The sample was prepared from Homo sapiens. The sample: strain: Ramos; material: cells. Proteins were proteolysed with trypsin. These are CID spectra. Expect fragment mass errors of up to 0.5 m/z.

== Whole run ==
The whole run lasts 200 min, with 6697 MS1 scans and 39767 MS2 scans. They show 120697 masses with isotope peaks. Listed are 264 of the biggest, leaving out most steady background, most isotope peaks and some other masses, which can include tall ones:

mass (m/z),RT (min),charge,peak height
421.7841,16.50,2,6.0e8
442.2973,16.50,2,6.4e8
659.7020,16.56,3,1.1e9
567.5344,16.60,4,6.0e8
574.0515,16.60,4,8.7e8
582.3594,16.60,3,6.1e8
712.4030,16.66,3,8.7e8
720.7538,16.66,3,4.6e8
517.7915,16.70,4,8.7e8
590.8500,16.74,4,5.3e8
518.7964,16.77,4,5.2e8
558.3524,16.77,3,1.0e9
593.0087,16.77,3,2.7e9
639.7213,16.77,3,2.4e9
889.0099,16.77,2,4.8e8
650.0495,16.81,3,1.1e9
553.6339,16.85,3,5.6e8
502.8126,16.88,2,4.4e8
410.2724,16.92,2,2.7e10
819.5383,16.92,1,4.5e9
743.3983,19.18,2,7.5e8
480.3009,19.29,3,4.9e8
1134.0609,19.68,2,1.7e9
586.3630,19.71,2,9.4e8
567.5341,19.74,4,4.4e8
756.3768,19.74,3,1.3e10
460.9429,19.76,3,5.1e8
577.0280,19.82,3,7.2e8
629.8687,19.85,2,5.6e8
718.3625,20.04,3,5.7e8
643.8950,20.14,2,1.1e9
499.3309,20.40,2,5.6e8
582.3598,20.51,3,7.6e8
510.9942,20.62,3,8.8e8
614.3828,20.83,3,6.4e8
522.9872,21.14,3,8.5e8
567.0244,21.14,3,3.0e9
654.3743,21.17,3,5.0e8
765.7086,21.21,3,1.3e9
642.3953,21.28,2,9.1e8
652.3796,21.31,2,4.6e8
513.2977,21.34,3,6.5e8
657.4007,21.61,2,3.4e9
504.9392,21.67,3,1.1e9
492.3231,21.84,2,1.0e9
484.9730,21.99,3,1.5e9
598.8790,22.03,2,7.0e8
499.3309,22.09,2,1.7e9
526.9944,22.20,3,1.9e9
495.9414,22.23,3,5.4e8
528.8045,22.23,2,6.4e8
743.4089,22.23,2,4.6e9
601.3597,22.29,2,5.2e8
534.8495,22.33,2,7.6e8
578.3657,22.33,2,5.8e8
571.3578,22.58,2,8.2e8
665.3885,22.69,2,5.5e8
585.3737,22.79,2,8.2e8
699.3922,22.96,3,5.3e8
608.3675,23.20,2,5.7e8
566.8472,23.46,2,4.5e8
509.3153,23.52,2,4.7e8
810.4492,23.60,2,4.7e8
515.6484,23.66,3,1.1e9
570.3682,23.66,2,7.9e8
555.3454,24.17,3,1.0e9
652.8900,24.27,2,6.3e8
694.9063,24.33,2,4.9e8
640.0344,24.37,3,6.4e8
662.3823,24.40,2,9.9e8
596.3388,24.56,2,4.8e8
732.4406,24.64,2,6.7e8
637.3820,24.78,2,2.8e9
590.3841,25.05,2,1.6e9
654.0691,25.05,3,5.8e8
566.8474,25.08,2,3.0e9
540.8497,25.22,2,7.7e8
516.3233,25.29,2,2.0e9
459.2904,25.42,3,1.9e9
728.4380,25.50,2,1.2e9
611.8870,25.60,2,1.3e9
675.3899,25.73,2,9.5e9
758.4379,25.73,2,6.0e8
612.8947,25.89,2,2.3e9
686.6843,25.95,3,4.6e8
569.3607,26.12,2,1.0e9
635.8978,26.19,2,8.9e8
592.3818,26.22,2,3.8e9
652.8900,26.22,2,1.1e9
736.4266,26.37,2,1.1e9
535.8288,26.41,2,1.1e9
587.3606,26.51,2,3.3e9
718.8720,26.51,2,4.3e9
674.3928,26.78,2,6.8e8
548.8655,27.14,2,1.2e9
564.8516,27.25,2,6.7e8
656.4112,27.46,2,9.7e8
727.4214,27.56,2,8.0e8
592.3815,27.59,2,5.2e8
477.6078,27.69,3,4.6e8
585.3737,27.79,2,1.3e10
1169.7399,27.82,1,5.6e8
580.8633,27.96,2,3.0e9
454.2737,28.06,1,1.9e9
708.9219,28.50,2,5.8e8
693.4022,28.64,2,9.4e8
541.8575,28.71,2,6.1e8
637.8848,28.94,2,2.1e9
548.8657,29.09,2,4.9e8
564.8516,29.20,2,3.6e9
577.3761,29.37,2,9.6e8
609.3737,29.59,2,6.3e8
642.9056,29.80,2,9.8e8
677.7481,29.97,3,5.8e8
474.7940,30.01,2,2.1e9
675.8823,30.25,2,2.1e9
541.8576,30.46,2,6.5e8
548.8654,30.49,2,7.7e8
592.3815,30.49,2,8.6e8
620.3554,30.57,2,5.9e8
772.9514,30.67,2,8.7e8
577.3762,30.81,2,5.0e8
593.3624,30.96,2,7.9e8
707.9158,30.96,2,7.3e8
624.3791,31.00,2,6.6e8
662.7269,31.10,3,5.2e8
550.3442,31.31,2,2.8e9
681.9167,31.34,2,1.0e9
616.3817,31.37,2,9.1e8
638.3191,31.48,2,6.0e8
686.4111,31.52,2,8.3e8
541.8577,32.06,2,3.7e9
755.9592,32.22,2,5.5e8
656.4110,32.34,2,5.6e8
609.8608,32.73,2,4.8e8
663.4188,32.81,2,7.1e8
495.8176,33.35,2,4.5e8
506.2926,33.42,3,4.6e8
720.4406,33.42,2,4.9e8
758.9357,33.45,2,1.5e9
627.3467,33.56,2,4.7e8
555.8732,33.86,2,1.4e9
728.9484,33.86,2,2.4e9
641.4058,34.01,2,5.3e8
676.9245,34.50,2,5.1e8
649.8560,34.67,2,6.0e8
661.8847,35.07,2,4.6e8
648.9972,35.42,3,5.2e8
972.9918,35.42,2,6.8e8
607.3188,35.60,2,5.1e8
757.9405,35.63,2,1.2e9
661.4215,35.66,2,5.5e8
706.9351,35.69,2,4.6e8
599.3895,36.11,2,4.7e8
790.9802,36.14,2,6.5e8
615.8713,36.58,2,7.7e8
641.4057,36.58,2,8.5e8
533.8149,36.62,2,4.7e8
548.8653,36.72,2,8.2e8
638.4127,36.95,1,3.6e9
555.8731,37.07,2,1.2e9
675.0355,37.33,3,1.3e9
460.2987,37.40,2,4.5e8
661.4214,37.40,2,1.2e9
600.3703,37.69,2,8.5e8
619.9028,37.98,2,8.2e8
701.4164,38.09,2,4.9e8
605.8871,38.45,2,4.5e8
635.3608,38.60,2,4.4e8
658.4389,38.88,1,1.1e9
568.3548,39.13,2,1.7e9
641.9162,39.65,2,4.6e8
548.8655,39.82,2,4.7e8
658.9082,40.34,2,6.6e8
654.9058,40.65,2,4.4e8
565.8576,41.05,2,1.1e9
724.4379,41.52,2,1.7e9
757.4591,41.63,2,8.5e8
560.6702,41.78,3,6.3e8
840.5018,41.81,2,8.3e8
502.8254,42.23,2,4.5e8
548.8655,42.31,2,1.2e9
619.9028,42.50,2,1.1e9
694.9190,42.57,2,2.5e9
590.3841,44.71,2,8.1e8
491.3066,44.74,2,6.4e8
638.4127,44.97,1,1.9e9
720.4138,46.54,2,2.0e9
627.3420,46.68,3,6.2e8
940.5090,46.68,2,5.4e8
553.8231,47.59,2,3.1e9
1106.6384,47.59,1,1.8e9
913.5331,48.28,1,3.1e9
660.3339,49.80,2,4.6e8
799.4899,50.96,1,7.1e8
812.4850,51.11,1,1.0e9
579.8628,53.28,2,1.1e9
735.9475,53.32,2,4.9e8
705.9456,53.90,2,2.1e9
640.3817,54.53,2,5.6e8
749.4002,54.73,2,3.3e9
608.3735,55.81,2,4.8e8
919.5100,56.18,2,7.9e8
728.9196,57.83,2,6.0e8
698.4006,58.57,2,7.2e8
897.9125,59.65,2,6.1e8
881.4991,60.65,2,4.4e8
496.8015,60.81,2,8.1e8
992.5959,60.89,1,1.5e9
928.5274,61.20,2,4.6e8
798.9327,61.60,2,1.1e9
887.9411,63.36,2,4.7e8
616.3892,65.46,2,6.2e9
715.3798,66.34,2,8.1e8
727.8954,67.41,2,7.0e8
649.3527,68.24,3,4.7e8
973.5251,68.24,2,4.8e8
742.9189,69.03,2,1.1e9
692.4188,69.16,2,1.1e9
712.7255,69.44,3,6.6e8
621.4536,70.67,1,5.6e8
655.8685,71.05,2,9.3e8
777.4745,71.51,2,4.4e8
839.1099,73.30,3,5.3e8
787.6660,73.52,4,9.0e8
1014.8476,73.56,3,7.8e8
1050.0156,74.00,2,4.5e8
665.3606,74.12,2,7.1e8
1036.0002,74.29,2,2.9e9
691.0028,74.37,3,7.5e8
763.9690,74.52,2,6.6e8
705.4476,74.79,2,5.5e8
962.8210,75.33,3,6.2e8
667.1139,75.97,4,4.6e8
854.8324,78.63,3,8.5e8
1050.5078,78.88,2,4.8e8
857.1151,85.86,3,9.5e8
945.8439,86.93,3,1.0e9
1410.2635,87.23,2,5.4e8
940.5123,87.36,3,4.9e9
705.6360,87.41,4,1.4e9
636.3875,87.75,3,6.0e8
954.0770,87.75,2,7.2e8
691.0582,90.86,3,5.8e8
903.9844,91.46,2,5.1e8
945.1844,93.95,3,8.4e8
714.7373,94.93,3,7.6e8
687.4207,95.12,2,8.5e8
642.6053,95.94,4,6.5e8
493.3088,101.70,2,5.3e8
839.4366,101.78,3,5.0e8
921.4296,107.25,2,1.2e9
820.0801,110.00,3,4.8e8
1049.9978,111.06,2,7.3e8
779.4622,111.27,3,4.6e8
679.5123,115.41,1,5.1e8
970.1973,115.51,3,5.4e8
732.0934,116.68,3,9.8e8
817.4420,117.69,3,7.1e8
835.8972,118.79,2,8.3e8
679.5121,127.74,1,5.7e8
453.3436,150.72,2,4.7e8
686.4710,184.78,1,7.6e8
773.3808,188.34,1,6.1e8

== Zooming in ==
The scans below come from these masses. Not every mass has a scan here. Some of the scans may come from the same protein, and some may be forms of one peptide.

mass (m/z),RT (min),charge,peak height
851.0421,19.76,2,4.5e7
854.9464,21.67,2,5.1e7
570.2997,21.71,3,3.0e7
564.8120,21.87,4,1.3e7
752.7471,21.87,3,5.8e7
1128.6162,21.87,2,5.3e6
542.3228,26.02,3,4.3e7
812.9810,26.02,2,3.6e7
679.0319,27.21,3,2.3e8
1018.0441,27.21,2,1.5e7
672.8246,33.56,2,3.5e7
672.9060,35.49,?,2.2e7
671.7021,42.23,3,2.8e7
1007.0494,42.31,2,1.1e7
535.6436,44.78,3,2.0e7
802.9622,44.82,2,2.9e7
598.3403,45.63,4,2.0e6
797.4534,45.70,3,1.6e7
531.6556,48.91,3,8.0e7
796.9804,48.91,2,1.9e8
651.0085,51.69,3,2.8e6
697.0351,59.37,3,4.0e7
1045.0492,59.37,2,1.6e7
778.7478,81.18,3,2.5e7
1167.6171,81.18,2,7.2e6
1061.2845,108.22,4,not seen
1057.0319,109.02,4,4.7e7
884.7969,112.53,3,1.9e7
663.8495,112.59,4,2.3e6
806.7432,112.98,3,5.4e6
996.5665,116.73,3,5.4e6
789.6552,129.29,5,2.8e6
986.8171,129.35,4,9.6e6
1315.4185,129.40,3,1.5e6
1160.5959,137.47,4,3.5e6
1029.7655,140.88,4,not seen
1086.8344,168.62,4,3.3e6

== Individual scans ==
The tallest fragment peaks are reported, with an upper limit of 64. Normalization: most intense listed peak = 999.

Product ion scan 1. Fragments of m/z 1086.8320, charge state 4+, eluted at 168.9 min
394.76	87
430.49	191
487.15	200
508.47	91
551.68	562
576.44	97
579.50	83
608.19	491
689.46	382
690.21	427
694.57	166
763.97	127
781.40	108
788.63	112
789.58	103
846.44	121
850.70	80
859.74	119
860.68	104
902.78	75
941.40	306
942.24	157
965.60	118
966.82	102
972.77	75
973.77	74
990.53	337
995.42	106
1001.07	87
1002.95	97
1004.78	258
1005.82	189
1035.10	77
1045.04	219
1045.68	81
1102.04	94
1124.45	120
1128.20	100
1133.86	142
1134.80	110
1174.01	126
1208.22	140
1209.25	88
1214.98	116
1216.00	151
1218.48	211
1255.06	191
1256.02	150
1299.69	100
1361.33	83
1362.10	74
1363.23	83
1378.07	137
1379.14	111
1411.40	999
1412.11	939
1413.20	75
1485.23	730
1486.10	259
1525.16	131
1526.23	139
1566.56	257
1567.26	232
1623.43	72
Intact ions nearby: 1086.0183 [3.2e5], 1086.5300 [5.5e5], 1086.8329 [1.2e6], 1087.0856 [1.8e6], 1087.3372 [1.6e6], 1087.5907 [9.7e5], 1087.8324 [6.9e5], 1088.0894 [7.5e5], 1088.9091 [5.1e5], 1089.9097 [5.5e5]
Peak identities: 608.19 b9^2, 689.46 b4, 1255.06 y17^2, 694.57 y4, 965.60 y7, 788.63 b5, 576.44 b3, 508.47 y2, 579.50 y3, 850.70 y6, 972.77 b7
What it could be:
1) (tmtpro)-DVGIVALEIYFPSQYVDQAELEK(tmtpro)YDGVDAGK(tmtpro) | near certain
From: Hydroxymethylglutaryl-CoA synthase, cytoplasmic (HMGCS1, Q01581)

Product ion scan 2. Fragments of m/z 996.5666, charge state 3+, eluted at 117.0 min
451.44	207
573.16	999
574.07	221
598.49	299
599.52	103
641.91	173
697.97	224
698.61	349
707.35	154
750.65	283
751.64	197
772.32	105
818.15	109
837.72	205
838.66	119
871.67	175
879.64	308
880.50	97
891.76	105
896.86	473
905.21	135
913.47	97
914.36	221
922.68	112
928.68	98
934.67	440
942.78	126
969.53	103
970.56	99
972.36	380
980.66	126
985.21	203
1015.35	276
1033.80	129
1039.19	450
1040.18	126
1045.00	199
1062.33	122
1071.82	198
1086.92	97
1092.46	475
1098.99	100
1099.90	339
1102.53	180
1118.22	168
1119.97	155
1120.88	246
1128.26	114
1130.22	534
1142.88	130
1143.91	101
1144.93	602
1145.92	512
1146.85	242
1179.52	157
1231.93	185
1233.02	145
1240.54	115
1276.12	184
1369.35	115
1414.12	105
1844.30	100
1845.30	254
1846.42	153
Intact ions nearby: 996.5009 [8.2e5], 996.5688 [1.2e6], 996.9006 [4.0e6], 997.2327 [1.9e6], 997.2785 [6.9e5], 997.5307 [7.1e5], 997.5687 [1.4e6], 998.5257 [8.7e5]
Peak identities: 573.16 y8^2, 1144.93 y8, 1145.92 y8 isotope, 750.65 y4, 451.44 y1, 837.72 y5, 1231.93 y9, 871.67 a6, 1119.97 b19^2, 707.35 b11^2, 1233.02 y9 isotope, 838.66 y5 isotope, 922.68 b15^2, 1844.30 b15
What it could be:
1) (tmtpro)-TPSPLVLEGTIEQSSPPLSPTTK(tmtpro) | very likely
From: Lymphocyte-specific protein 1 (LSP1, P33241)

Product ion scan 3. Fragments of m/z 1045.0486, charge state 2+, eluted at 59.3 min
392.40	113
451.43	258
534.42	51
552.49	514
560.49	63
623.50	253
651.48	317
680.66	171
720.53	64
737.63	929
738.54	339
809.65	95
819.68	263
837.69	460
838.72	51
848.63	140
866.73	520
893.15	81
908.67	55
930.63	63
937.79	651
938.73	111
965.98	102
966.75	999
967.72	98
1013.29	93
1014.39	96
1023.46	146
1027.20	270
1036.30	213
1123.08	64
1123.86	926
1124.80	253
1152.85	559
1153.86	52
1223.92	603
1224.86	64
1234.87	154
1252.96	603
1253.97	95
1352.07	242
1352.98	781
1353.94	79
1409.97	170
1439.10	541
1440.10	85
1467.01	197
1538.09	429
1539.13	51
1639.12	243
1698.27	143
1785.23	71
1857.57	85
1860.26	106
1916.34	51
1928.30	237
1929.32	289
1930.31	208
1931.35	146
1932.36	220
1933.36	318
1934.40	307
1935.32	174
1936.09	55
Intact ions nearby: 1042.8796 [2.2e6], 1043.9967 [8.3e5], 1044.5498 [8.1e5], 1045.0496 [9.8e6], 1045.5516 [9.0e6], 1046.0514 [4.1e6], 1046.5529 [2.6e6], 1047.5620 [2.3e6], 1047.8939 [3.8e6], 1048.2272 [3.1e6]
Peak identities: 966.75 b6, 737.63 y5, 1123.86 y8, 1352.98 b9, 937.79 y7, 1223.92 b8, 1252.96 y9, 1152.85 b7, 1439.10 y11, 866.73 y6, 552.49 b2 or y2, 837.69 b5, 1538.09 y12, 651.48 b3, 819.68 b5-H2O, 451.43 y1, 623.50 y3 or a3, 1124.80 y8 isotope, 1639.12 b13, 1352.07 y10, 1036.30 precursor-H2O^2, 1467.01 b11, 680.66 y4, 1409.97 b10, 1234.87 y9-H2O, 1698.27 y13, 848.63 y6-H2O, 392.40 b1, 967.72 b6 isotope, 1253.97 y9 isotope, 809.65 a5, 1440.10 y11 isotope, 1353.94 b9 isotope, 1224.86 b8 isotope, 1153.86 b7 isotope, 1539.13 y12 isotope, 534.42 b2-H2O, 838.72 b5 isotope
What it could be:
1) (tmtpro)-SC(cam)VSVEWAEGGATK(tmtpro) | near certain
From: Kinesin-like protein KIF2C (KIF2C, Q99661)

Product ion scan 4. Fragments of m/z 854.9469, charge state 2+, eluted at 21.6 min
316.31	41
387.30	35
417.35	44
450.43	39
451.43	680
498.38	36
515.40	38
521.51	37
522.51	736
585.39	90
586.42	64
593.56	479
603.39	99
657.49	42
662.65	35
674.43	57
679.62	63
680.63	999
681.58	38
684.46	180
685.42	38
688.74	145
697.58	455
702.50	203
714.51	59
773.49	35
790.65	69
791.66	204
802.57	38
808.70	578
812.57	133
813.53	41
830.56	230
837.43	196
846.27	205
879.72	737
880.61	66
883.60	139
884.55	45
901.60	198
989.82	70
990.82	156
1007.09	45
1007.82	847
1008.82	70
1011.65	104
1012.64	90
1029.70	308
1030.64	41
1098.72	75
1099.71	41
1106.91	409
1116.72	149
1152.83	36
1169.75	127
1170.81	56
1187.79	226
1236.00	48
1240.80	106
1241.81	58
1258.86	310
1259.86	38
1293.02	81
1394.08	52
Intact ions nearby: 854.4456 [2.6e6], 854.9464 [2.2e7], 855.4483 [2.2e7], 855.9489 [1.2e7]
Peak identities: 680.63 y4, 1007.82 y7, 879.72 y6, 522.51 y2, 451.43 y1, 808.70 y5, 593.56 y3, 697.58 y11^2, 1106.91 y8, 1258.86 b12, 1029.70 b9, 830.56 b7, 1187.79 b11, 846.27 precursor-H2O^2, 791.66 y5-NH3, 702.50 b6, 901.60 b8, 684.46 b6-H2O, 990.82 y7-NH3, 1116.72 b10, 688.74 y11-H2O^2, 883.60 b8-H2O, 812.57 b7-H2O, 1169.75 b11-H2O, 1240.80 b12-H2O, 1011.65 b9-H2O, 603.39 b5, 585.39 b5-H2O, 1293.02 y10, 1098.72 b10-H2O, 989.82 y7-H2O, 1008.82 y7 isotope, 790.65 y5-H2O, 880.61 y6 isotope, 674.43 a6, 1394.08 y11, 1236.00 y9, 417.35 b3, 1030.64 b9 isotope, 316.31 b2, 1259.86 b12 isotope, 685.42 b6-H2O isotope, 802.57 a7, 681.58 y4 isotope, 662.65 y4-H2O
What it could be:
1) WETGEVQAQSAAK(tmtpro) | near certain
From: Lymphocyte-specific protein 1 (LSP1, P33241)

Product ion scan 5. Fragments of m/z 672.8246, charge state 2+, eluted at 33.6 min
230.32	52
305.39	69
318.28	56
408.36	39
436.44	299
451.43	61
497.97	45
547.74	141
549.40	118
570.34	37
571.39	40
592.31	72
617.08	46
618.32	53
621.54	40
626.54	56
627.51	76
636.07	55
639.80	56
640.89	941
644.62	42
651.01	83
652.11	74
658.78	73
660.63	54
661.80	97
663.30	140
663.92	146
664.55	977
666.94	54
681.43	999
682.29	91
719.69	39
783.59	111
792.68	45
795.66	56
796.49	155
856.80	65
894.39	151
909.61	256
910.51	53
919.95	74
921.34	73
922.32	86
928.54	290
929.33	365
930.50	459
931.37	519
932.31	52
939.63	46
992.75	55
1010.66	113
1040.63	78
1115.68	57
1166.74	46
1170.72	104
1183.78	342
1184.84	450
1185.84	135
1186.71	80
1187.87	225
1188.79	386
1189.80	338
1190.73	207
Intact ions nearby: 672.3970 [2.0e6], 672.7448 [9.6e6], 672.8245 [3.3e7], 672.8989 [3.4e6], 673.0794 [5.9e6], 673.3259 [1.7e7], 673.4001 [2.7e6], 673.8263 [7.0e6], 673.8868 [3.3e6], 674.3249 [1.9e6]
Peak identities: 681.43 y6, 436.44 b1, 909.61 y8, 796.49 y7, 663.92 precursor-H2O^2, 549.40 b2, 1010.66 b7, 1170.72 b8, 682.29 y6 isotope, 318.28 y2-NH3, 795.66 b4, 992.75 b7-H2O, 910.51 y8 isotope, 939.63 b6, 408.36 a1
What it could be:
1) (tmtpro)-MIDMGSAC(cam)R | near certain
From: Kinesin-like protein KIF2C (KIF2C, Q99661)

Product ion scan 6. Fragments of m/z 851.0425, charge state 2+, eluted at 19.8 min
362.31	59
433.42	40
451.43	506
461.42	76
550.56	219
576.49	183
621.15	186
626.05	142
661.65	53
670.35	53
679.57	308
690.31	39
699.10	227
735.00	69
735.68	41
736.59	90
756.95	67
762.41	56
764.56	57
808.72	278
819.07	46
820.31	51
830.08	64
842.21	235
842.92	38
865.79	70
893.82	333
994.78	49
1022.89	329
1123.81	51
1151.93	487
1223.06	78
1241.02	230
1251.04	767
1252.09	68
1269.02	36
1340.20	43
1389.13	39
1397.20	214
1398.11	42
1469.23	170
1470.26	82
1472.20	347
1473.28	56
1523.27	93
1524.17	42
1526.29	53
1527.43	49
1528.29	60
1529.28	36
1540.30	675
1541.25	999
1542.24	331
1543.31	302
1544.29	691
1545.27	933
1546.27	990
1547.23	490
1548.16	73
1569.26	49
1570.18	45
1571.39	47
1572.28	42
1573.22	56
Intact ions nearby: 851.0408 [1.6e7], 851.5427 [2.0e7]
Peak identities: 1251.04 b6, 451.43 y1, 1151.93 b5, 893.82 b3, 1022.89 b4, 679.57 y3, 808.72 y4, 842.21 precursor-H2O^2, 1241.02 y5, 550.56 y2, 621.15 y5^2, 576.49 b5^2, 626.05 b6^2, 461.42 b2, 865.79 a3, 1252.09 b6 isotope, 362.31 b1, 1123.81 a5, 994.78 a4, 1340.20 y6
What it could be:
1) (tmtpro)-GVK(tmtpro)EEVK(tmtpro) | near certain
From: Histone deacetylase 1 (HDAC1, Q13547)

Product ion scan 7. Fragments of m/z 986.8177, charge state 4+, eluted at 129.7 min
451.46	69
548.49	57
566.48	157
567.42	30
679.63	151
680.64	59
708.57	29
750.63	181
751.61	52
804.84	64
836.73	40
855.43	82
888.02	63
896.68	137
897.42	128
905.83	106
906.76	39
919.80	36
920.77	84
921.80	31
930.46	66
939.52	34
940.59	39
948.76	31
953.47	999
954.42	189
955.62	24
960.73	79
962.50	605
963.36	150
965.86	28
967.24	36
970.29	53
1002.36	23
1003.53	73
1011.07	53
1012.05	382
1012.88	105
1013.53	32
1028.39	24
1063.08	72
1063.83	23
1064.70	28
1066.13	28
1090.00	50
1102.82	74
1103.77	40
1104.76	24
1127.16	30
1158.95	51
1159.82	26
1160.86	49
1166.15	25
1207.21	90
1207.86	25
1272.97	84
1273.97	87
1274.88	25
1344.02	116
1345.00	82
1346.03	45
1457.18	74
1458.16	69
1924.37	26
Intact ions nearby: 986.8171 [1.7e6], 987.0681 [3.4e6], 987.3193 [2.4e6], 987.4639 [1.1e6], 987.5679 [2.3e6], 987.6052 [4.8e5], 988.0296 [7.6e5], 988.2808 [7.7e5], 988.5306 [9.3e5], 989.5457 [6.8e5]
Peak identities: 1012.05 y17^2, 750.63 y4, 566.48 y2, 679.63 y3, 896.68 b10-H2O^2, 905.83 b10^2 or y15-H2O^2, 920.77 y6, 855.43 b9^2, 451.46 y1, 804.84 b8^2, 680.64 y3 isotope, 548.49 y2-H2O, 751.61 y4 isotope, 921.80 y6 isotope, 567.42 y2 isotope
What it could be:
1) (tmtpro)-EK(tmtpro)QEEELLTTLPPPTPSQINAVGIAIDK(tmtpro) | very likely
From: Terminal uridylyltransferase 7 (TUT7, Q5VYS8)

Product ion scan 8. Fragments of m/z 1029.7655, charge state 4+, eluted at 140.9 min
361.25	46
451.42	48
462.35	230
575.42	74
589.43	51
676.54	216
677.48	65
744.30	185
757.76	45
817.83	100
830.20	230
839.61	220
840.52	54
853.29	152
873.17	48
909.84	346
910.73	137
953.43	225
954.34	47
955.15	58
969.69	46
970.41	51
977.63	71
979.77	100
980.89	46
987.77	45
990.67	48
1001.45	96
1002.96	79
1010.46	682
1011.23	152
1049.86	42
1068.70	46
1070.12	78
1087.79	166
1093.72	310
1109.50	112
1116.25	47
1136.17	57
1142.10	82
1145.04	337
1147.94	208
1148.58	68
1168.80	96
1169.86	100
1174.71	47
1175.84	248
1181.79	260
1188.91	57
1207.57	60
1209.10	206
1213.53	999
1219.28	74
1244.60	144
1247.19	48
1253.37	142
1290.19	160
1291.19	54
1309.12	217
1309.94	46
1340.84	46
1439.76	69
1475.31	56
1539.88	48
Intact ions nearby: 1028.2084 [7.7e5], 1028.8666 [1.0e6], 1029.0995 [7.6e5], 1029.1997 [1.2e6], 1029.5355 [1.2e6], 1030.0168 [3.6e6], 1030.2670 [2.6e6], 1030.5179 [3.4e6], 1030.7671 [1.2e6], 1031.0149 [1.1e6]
Peak identities: 1010.46 b16^2, 909.84 b14^2, 1145.04 b19^2, 462.35 y4, 953.43 b15^2, 839.61 y7, 1309.12 b22^2, 676.54 y6, 1209.10 b20^2, 744.30 b11^2, 853.29 b13^2, 1244.60 b21^2, 1109.50 b18^2, 817.83 b12^2, 1168.80 y10, 1001.45 y18^2 or b16-H2O^2, 575.42 y5, 677.48 y6 isotope, 840.52 y7 isotope, 589.43 b8^2, 361.25 y3, 1340.84 y12
What it could be:
1) (tmtpro)-AMASINERPVIFALSNPTAQAEC(cam)TAEEAYTLTEGR | near certain
From: NAD-dependent malic enzyme, mitochondrial (ME2, P23368)

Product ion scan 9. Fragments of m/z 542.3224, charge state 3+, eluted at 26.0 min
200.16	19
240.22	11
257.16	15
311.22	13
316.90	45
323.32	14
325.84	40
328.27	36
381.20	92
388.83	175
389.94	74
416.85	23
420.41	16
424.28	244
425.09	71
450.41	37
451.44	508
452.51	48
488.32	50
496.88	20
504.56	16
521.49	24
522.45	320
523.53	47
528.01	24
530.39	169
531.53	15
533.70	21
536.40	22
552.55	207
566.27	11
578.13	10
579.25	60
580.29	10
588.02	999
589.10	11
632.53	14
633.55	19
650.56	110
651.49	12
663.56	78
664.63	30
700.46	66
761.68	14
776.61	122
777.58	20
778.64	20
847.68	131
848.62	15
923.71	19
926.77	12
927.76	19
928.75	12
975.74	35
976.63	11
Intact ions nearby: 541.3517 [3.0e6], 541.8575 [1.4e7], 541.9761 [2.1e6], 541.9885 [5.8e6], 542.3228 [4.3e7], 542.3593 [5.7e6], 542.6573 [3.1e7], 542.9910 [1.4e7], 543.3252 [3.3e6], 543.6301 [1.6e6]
Peak identities: 588.02 b9^2, 451.44 y1, 522.45 y2, 424.28 b6^2, 552.55 b8^2, 388.83 b5^2, 847.68 b6, 776.61 b5, 650.56 y3, 663.56 b4, 452.51 y1 isotope, 523.53 y2 isotope, 325.84 y3^2, 975.74 b7, 664.63 b4 isotope, 777.58 b5 isotope, 848.62 b6 isotope, 651.49 y3 isotope, 976.63 b7 isotope
What it could be:
1) (tmtpro)-AESALAQQAK(tmtpro) | near certain
From: Kinesin-like protein KIF2C (KIF2C, Q99661)

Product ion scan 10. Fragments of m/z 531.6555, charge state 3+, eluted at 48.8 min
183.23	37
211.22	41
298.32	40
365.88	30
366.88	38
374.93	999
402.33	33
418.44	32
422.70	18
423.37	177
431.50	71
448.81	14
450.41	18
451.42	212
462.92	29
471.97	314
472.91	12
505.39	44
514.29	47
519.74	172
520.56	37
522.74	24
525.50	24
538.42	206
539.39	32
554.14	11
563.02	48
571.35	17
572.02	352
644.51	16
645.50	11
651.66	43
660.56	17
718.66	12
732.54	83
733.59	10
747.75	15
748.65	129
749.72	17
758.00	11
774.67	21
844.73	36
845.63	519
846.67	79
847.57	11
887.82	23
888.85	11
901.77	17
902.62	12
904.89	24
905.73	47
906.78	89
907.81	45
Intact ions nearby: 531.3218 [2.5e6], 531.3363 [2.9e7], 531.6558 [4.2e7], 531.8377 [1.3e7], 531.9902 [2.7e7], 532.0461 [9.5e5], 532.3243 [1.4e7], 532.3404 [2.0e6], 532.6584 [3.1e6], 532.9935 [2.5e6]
Peak identities: 374.93 y4^2, 845.63 b5, 572.02 b8^2, 471.97 b6^2, 451.42 y1, 538.42 y2, 423.37 b5^2, 519.74 b7-H2O^2, 748.65 y4, 732.54 b4, 846.67 b5 isotope, 431.50 y5^2, 563.02 b8-H2O^2, 651.66 y3, 366.88 b4^2, 539.39 y2 isotope, 365.88 y4-H2O^2, 462.92 b6-H2O^2, 749.72 y4 isotope, 733.59 b4 isotope
What it could be:
1) (tmtpro)-SQPDLPISK(tmtpro) | near certain
From: Lymphocyte-specific protein 1 (LSP1, P33241)

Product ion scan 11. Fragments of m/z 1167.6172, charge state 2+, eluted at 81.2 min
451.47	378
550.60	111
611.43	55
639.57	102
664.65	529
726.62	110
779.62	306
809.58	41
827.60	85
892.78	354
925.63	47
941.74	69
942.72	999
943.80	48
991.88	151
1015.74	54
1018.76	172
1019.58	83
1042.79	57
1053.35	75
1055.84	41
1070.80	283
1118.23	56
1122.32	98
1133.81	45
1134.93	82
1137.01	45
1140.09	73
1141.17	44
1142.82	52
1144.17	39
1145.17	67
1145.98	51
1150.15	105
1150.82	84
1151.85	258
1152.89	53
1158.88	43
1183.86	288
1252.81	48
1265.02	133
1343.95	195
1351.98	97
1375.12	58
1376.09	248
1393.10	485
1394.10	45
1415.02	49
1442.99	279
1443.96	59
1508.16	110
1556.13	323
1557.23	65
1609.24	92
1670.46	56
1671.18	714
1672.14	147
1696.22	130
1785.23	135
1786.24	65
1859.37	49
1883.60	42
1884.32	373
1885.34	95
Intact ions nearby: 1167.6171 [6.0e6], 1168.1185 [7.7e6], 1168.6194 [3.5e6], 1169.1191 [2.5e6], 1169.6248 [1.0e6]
Peak identities: 942.72 b6, 1671.18 b12, 664.65 y3, 1393.10 y9, 451.47 y1, 1884.32 b14, 892.78 y5, 1556.13 b11, 779.62 y4, 1183.86 b8, 1070.80 b7, 1442.99 b10, 1151.85 y7, 1376.09 y9-NH3, 1343.95 b9, 991.88 y6, 1672.14 b12 isotope, 1785.23 b13, 1265.02 y8, 1696.22 y12, 550.60 y2, 1508.16 y10, 726.62 b4, 639.57 b3, 1885.34 b14 isotope, 1609.24 y11, 827.60 b5, 1134.93 y7-NH3, 1786.24 b13 isotope, 1557.23 b11 isotope, 1443.96 b10 isotope, 1375.12 y9-H2O, 1042.79 a7, 1152.89 y7 isotope, 1859.37 y13, 1415.02 a10, 943.80 b6 isotope, 925.63 b6-NH3, 1133.81 y7-H2O, 1394.10 y9 isotope, 1158.88 precursor-H2O^2, 809.58 b5-H2O
What it could be:
1) (tmtpro)-GNYSTDQLC(cam)VLDNVK(tmtpro) | near certain
From: HEAT repeat-containing protein 3 (HEATR3, Q7Z4Q2)

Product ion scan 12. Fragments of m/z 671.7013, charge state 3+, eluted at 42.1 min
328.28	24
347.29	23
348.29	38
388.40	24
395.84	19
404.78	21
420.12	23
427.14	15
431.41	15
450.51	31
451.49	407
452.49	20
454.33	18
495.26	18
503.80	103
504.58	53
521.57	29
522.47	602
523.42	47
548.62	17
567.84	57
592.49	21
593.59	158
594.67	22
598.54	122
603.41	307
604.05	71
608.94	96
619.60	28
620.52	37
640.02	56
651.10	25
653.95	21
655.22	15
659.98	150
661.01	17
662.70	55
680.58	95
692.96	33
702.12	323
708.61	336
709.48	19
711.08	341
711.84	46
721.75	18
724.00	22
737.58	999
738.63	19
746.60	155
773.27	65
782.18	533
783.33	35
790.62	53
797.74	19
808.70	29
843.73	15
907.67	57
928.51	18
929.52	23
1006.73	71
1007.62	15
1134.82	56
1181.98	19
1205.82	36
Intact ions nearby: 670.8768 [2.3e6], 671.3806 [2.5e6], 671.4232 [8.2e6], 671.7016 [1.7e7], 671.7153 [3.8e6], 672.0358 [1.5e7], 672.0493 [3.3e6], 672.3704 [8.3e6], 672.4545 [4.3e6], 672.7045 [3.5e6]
Against scan 4, this peptide measures about 304.20 Da heavier. The peaks in common include that scan's y1, y2, y3, y4 and y5. Moved by the same mass: that scan's b2 to 620.52, b5 to 907.67, b6 to 1006.73, b7 to 1134.82, b8 to 1205.82.
Peak identities: 737.58 b11-H2O^2, 522.47 y2, 782.18 b12^2, 451.49 y1, 711.08 b10^2, 702.12 b10-H2O^2, 603.41 b8^2, 593.59 y3, 746.60 b11^2, 503.80 b6^2, 680.58 y4, 1006.73 b6, 907.67 b5, 1134.82 b7, 790.62 y5-H2O, 523.42 y2 isotope, 620.52 b2, 1205.82 b8, 808.70 y5, 594.67 y3 isotope, 592.49 a2, 452.49 y1 isotope
What it could be:
1) (tmtpro)-WETGEVQAQSAAK(tmtpro) | near certain
From: Lymphocyte-specific protein 1 (LSP1, P33241)

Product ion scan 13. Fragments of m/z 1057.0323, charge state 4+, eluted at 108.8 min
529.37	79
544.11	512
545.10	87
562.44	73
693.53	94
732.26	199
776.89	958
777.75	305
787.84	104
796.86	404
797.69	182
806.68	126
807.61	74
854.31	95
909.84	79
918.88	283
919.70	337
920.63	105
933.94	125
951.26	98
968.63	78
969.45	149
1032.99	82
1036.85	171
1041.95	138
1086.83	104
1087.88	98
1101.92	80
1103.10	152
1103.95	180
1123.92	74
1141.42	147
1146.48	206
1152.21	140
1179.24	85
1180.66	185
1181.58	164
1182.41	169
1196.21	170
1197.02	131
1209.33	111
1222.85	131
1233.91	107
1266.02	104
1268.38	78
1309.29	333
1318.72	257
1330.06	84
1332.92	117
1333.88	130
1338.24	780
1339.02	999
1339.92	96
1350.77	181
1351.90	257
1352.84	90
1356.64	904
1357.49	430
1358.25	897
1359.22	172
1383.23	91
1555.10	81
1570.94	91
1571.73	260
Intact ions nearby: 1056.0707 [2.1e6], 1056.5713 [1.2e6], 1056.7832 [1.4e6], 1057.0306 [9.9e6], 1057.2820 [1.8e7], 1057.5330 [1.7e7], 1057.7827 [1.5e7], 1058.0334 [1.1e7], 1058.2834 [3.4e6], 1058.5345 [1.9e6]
Peak identities: 776.89 b8^2, 544.11 y8^2 or b2-H2O, 796.86 y13^2, 919.70 b5, 918.88 y15^2, 1103.10 y26^3, 920.63 b5 isotope, 693.53 b3, 529.37 y4, 968.63 b12^2, 562.44 b2
What it could be:
1) (tmtpro)-QEMLLSLK(tmtpro)PSEAPELDEDEGFGDWSQRPEQR | very likely
From: Lymphocyte-specific protein 1 (LSP1, P33241)

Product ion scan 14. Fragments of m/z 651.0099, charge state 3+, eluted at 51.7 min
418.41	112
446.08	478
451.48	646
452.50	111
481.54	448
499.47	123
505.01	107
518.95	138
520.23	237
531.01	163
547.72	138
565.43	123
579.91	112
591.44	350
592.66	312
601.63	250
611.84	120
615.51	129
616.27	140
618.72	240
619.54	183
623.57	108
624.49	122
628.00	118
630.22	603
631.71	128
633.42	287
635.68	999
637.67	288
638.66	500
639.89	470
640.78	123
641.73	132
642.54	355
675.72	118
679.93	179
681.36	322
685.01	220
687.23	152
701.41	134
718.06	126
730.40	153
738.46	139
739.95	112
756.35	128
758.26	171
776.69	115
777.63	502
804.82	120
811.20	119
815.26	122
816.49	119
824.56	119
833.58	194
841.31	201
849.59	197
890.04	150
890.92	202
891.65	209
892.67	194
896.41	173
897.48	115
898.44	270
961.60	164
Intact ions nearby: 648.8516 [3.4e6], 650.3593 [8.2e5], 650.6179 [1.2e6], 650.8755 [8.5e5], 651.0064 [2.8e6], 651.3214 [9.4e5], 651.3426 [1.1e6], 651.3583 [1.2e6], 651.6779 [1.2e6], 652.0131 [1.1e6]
Peak identities: 777.63 b4 or y7, 591.44 y6, 681.36 b9^2, 891.65 y8, 961.60 b6, 531.01 b7^2
What it could be:
1) (tmtpro)-QQTDIAVNWAGGLHH | very likely
From: Histone deacetylase 1 (HDAC1, Q13547)

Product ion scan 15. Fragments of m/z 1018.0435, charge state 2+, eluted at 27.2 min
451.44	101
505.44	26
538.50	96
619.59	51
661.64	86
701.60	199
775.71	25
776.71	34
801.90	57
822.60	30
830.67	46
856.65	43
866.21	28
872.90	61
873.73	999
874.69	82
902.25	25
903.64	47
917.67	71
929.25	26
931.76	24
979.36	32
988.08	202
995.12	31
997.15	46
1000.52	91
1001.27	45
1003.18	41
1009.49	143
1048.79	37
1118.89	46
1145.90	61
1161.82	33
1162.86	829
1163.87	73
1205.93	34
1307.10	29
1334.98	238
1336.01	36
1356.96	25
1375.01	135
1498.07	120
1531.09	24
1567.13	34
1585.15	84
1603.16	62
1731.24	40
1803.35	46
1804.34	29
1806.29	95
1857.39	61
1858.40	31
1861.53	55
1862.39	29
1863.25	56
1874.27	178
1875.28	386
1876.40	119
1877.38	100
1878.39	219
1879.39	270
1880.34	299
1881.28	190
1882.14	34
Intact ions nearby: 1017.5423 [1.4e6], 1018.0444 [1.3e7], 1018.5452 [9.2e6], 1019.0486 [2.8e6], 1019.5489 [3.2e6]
Peak identities: 873.73 b5, 1162.86 y7, 1334.98 b9, 701.60 y3, 1009.49 precursor-H2O^2, 1375.01 y9, 1498.07 b10, 451.44 y1, 538.50 y2, 661.64 b3, 1585.15 b11, 874.69 b5 isotope, 1163.87 y7 isotope, 917.67 y5, 830.67 y4, 1118.89 b7, 856.65 b5-NH3, 1048.79 y6, 1336.01 b9 isotope, 1567.13 b11-H2O, 1205.93 b8, 822.60 y11^2, 505.44 b2, 1356.96 y9-H2O, 1531.09 y10
What it could be:
1) (tmtpro)-SIRPDNMSEYSK(tmtpro) | near certain
From: Histone deacetylase 1 (HDAC1, Q13547) (or a close relative)

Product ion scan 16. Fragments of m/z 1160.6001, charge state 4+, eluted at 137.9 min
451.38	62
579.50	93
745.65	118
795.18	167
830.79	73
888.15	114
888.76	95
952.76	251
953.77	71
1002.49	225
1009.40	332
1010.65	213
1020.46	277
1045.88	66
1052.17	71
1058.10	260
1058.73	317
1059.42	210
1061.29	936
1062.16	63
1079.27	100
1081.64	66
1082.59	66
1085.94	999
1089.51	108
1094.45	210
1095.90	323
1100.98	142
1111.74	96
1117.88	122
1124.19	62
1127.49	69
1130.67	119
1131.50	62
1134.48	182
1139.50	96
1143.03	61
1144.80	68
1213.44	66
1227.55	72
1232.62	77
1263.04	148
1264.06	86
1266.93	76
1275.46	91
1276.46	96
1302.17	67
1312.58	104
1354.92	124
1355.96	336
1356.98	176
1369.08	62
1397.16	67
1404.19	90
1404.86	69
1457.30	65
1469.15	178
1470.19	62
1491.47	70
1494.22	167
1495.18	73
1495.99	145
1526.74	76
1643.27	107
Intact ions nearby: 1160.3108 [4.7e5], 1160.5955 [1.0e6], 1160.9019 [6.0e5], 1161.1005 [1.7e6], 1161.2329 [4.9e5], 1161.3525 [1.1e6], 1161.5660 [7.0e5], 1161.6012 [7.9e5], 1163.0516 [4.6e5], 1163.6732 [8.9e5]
Peak identities: 1355.96 y9, 1009.40 b13^2, 1095.90 b25^3, 1058.73 b14^2, 1020.46 b23^3, 1058.10 b24^3, 952.76 b12^2, 1356.98 y9 isotope, 795.18 b9^2, 1263.04 y20^2, 745.65 b8^2, 888.15 b11^2, 1089.51 y17^2, 1643.27 b25^2, 1312.58 y21^2, 579.50 y2, 1404.19 b21^2, 1526.74 y25^2, 830.79 b10^2, 1127.49 y7-NH3, 1144.80 y7, 1397.16 b33^3, 451.38 y1, 1369.08 y22^2
What it could be:
1) (tmtpro)-K(tmtpro)GTTSYNEVADELVAEFSAADNHILPNESAYDQK(tmtpro) | near certain
From: Transcription factor Dp-1 (TFDP1, Q14186)

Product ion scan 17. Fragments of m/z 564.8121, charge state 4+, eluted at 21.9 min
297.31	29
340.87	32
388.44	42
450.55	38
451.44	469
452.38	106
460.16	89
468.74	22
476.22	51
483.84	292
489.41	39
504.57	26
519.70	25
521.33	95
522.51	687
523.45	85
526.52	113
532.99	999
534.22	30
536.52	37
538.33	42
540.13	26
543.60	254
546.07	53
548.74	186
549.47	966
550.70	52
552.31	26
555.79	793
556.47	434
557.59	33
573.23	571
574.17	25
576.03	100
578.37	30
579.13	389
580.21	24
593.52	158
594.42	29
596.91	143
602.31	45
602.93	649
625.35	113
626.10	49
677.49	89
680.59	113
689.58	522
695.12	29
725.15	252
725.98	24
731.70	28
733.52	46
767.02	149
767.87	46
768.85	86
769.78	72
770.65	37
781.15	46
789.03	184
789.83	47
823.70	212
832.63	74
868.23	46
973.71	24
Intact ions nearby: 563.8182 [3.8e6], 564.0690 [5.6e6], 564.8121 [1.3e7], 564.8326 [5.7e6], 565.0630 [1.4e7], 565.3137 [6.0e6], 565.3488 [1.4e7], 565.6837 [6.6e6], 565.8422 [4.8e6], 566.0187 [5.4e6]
Relative to scan 12, the neutral mass is about 243.14 Da heavier. Shared peaks include that scan's y1, y2, y3 and y4. Moved by the same mass, divided by the ion's charge: that scan's b6^2 to 625.35 (b8^2 here), b8^2 to 725.15 (b10^2 here), b10^2 to 832.63 (b12^2 here), b11^2 to 868.23 (b13^2 here).
Peak identities: 522.51 y2, 689.58 b9^2, 451.44 y1, 725.15 b10^2, 823.70 b12-H2O^2, 789.03 b11^2, 593.52 y3, 680.59 y4, 625.35 b8^2, 452.38 y1 isotope, 576.03 b7^2, 523.45 y2 isotope, 832.63 b12^2, 868.23 b13^2, 340.87 y4^2, 594.42 y3 isotope, 297.31 y3^2
What it could be:
1) (tmtpro)-SRWETGEVQAQSAAK(tmtpro) | near certain
From: Lymphocyte-specific protein 1 (LSP1, P33241)

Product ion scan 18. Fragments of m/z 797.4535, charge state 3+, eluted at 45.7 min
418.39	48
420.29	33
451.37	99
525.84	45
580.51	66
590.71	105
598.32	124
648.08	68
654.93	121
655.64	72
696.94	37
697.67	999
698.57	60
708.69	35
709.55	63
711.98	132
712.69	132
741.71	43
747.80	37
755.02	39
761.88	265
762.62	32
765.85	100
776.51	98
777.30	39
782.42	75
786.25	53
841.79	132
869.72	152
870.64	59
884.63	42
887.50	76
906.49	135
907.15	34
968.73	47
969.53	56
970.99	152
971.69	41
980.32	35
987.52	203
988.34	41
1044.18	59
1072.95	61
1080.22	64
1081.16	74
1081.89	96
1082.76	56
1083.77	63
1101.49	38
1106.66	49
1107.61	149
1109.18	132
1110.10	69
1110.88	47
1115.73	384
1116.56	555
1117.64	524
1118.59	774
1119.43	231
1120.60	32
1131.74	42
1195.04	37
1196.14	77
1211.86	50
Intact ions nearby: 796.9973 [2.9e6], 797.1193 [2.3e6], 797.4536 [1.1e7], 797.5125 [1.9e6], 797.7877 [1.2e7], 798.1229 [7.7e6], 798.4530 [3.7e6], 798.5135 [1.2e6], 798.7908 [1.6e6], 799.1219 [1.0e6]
Peak identities: 761.88 b8^2, 987.52 y11^2, 970.99 b11^2, 906.49 b10^2, 841.79 b9^2, 711.98 b7^2, 654.93 b6^2, 590.71 b5^2, 451.37 y1, 580.51 y2, 709.55 y3, 418.39 b1
What it could be:
1) (tmtpro)-ISLK(tmtpro)EENVC(cam)EEK(tmtpro) | near certain
From: Terminal uridylyltransferase 7 (TUT7, Q5VYS8)

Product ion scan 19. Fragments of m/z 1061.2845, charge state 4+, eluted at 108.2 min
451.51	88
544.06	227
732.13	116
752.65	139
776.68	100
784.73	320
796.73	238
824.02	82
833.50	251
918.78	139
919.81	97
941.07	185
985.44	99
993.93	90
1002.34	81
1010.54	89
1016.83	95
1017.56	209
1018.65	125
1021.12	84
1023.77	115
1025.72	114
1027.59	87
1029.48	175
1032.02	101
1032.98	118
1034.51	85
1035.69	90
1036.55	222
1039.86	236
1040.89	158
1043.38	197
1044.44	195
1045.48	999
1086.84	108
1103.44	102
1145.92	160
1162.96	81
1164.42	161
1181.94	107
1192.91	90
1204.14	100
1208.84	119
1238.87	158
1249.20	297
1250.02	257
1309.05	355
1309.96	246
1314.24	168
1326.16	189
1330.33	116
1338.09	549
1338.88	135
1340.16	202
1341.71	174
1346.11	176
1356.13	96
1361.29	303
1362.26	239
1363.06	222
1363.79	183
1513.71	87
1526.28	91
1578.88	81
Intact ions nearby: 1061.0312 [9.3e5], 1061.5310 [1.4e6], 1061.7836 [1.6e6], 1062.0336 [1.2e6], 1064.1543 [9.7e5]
Peak identities: none made
What it could be: no peptide assigned

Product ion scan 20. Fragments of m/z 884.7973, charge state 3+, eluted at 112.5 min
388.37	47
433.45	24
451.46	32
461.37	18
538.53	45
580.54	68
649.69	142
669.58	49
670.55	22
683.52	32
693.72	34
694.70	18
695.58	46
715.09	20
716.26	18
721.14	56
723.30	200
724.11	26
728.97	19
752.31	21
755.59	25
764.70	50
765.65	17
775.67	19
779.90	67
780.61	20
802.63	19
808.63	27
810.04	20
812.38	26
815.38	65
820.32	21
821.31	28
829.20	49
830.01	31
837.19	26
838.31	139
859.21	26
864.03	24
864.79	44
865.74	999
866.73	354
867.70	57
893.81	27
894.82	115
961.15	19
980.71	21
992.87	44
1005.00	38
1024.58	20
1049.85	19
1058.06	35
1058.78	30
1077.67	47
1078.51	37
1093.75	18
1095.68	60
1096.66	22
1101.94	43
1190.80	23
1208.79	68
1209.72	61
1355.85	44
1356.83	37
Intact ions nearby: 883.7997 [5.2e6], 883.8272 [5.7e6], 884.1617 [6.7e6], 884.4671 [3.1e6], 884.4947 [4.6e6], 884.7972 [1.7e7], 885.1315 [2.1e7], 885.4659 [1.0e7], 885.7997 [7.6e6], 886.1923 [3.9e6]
Peak identities: 865.74 y5, 866.73 y5 isotope, 723.30 y7^2, 649.69 y6^2, 894.82 b13^2, 1208.79 b11, 815.38 y9^2, 1209.72 b11 isotope, 1095.68 b10, 669.58 y3, 538.53 y2, 992.87 b15^2, 1355.85 b12, 1101.94 b17^2, 1005.00 y12^2, 1356.83 b12 isotope, 451.46 y1, 1096.66 b10 isotope, 670.55 y3 isotope, 1024.58 b9
What it could be:
1) DGIDDESYEAIFK(tmtpro)PVMSK(tmtpro) | near certain
From: Histone deacetylase 1 (HDAC1, Q13547)

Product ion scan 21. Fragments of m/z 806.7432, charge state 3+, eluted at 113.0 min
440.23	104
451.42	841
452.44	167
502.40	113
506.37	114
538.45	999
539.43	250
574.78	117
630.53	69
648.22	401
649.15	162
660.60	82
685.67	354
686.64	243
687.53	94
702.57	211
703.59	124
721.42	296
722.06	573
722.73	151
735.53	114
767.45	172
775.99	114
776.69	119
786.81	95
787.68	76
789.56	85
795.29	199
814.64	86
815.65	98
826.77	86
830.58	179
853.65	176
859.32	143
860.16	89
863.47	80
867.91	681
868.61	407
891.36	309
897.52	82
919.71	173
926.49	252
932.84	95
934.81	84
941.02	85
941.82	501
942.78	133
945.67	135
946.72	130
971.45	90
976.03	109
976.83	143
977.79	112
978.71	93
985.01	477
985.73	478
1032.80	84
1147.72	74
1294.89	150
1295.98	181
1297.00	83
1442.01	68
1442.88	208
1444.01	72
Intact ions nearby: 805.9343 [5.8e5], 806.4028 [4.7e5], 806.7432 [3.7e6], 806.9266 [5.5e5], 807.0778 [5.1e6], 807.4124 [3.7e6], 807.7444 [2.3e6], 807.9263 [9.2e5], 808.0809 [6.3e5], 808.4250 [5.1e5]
Peak identities: 538.45 y2, 451.42 y1, 648.22 b9^2, 685.67 y3, 721.42 b10^2, 539.43 y2 isotope, 702.57 b4, 452.44 y1 isotope, 1294.89 b9, 859.32 y11^2, 945.67 b6, 703.59 b4 isotope, 574.78 b8^2, 506.37 b2, 814.64 y4, 941.02 b13^2, 789.56 a5, 1032.80 b7, 1147.72 b8, 1442.01 b10
What it could be:
1) (tmtpro)-NSPVDQSDFFYEFSK(tmtpro) | near certain
From: Terminal uridylyltransferase 7 (TUT7, Q5VYS8)

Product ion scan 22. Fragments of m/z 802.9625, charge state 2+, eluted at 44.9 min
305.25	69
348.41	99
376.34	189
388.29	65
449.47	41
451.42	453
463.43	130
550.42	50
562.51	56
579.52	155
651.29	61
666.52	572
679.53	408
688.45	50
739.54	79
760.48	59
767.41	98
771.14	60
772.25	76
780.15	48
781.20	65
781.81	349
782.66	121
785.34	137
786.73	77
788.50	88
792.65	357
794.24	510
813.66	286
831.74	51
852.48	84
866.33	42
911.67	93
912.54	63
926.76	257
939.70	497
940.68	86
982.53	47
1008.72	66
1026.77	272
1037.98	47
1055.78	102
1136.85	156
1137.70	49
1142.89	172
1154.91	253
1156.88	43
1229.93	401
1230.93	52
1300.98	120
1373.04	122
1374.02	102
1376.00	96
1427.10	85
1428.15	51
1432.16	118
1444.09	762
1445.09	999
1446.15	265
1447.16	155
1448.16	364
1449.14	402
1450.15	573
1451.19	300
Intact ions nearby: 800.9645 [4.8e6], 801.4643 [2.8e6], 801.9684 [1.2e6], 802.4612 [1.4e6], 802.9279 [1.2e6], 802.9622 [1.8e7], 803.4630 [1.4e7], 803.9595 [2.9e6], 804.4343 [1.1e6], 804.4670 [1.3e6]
Peak identities: 666.52 y3, 794.24 precursor-H2O^2, 939.70 b6, 451.42 y1, 679.53 b4, 1229.93 y8, 792.65 b5, 813.66 y4, 1026.77 b7, 926.76 y5, 1154.91 b8, 376.34 b1, 1142.89 y7, 1136.85 b8-H2O, 579.52 y2, 463.43 b2, 1055.78 y6, 348.41 a1, 911.67 a6, 940.68 b6 isotope, 1008.72 b7-H2O, 562.51 y2-NH3, 1230.93 y8 isotope, 550.42 b3
What it could be:
1) (tmtpro)-ASSELFSQK(tmtpro) | near certain
From: Hydroxymethylglutaryl-CoA synthase, cytoplasmic (HMGCS1, Q01581)

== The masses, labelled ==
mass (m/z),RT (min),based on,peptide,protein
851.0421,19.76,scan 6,(tmtpro)-GVK(tmtpro)EEVK(tmtpro),HDAC1
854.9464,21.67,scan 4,WETGEVQAQSAAK(tmtpro),LSP1
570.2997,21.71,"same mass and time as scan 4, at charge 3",WETGEVQAQSAAK(tmtpro),LSP1
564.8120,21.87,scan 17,(tmtpro)-SRWETGEVQAQSAAK(tmtpro),LSP1
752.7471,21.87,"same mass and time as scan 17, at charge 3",(tmtpro)-SRWETGEVQAQSAAK(tmtpro),LSP1
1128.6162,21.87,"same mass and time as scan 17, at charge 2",(tmtpro)-SRWETGEVQAQSAAK(tmtpro),LSP1
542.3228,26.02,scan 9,(tmtpro)-AESALAQQAK(tmtpro),KIF2C
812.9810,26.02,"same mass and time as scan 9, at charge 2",(tmtpro)-AESALAQQAK(tmtpro),KIF2C
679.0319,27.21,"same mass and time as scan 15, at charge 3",(tmtpro)-SIRPDNMSEYSK(tmtpro),HDAC1 (or a close relative)
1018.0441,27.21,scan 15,(tmtpro)-SIRPDNMSEYSK(tmtpro),HDAC1 (or a close relative)
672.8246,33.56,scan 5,(tmtpro)-MIDMGSAC(cam)R,KIF2C
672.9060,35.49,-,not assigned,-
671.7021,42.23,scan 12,(tmtpro)-WETGEVQAQSAAK(tmtpro),LSP1
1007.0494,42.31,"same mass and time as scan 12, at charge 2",(tmtpro)-WETGEVQAQSAAK(tmtpro),LSP1
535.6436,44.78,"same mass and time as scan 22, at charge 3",(tmtpro)-ASSELFSQK(tmtpro),HMGCS1
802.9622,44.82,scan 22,(tmtpro)-ASSELFSQK(tmtpro),HMGCS1
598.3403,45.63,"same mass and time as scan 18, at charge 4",(tmtpro)-ISLK(tmtpro)EENVC(cam)EEK(tmtpro),TUT7
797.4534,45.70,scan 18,(tmtpro)-ISLK(tmtpro)EENVC(cam)EEK(tmtpro),TUT7
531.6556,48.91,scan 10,(tmtpro)-SQPDLPISK(tmtpro),LSP1
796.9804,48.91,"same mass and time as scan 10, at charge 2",(tmtpro)-SQPDLPISK(tmtpro),LSP1
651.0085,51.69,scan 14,(tmtpro)-QQTDIAVNWAGGLHH,HDAC1
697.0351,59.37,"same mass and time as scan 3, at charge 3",(tmtpro)-SC(cam)VSVEWAEGGATK(tmtpro),KIF2C
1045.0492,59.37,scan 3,(tmtpro)-SC(cam)VSVEWAEGGATK(tmtpro),KIF2C
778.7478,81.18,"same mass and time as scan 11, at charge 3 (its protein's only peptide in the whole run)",(tmtpro)-GNYSTDQLC(cam)VLDNVK(tmtpro),HEATR3 (rests on one peptide)
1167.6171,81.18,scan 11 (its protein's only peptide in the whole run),(tmtpro)-GNYSTDQLC(cam)VLDNVK(tmtpro),HEATR3 (rests on one peptide)
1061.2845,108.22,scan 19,not assigned,-
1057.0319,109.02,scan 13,(tmtpro)-QEMLLSLK(tmtpro)PSEAPELDEDEGFGDWSQRPEQR,LSP1
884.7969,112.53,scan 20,DGIDDESYEAIFK(tmtpro)PVMSK(tmtpro),HDAC1
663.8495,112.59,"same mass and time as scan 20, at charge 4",DGIDDESYEAIFK(tmtpro)PVMSK(tmtpro),HDAC1
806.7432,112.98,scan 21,(tmtpro)-NSPVDQSDFFYEFSK(tmtpro),TUT7
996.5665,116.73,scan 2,(tmtpro)-TPSPLVLEGTIEQSSPPLSPTTK(tmtpro),LSP1
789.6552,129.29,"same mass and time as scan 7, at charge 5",(tmtpro)-EK(tmtpro)QEEELLTTLPPPTPSQINAVGIAIDK(tmtpro),TUT7
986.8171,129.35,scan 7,(tmtpro)-EK(tmtpro)QEEELLTTLPPPTPSQINAVGIAIDK(tmtpro),TUT7
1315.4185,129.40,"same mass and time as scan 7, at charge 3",(tmtpro)-EK(tmtpro)QEEELLTTLPPPTPSQINAVGIAIDK(tmtpro),TUT7
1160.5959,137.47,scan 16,(tmtpro)-K(tmtpro)GTTSYNEVADELVAEFSAADNHILPNESAYDQK(tmtpro),TFDP1
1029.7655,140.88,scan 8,(tmtpro)-AMASINERPVIFALSNPTAQAEC(cam)TAEEAYTLTEGR,ME2
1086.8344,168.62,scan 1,(tmtpro)-DVGIVALEIYFPSQYVDQAELEK(tmtpro)YDGVDAGK(tmtpro),HMGCS1

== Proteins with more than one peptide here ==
- Scans 1 and 22: 2 peptides of Hydroxymethylglutaryl-CoA synthase, cytoplasmic (HMGCS1, Q01581). These scans cover residues 16-46 and 322-330 of its 520 residues.
- Scans 2, 4, 10, 12, 13 and 17: 5 peptides of Lymphocyte-specific protein 1 (LSP1, P33241). These scans cover residues 61-91, 175-197, 218-226 and 265-279 of its 339 residues.
- Scans 3, 5 and 9: 3 peptides of Kinesin-like protein KIF2C (KIF2C, Q99661). These scans cover residues 39-52, 448-456 and 683-692 of its 725 residues.
- Scans 6, 14, 15 and 20: 4 peptides of Histone deacetylase 1 (HDAC1, Q13547). These scans cover residues 78-89, 127-141, 230-247 and 474-480 of its 482 residues. 1 of the peptides could also come from a close relative.
- Scans 7, 18 and 21: 3 peptides of Terminal uridylyltransferase 7 (TUT7, Q5VYS8). These scans cover residues 274-301 and 926-952 of its 1495 residues.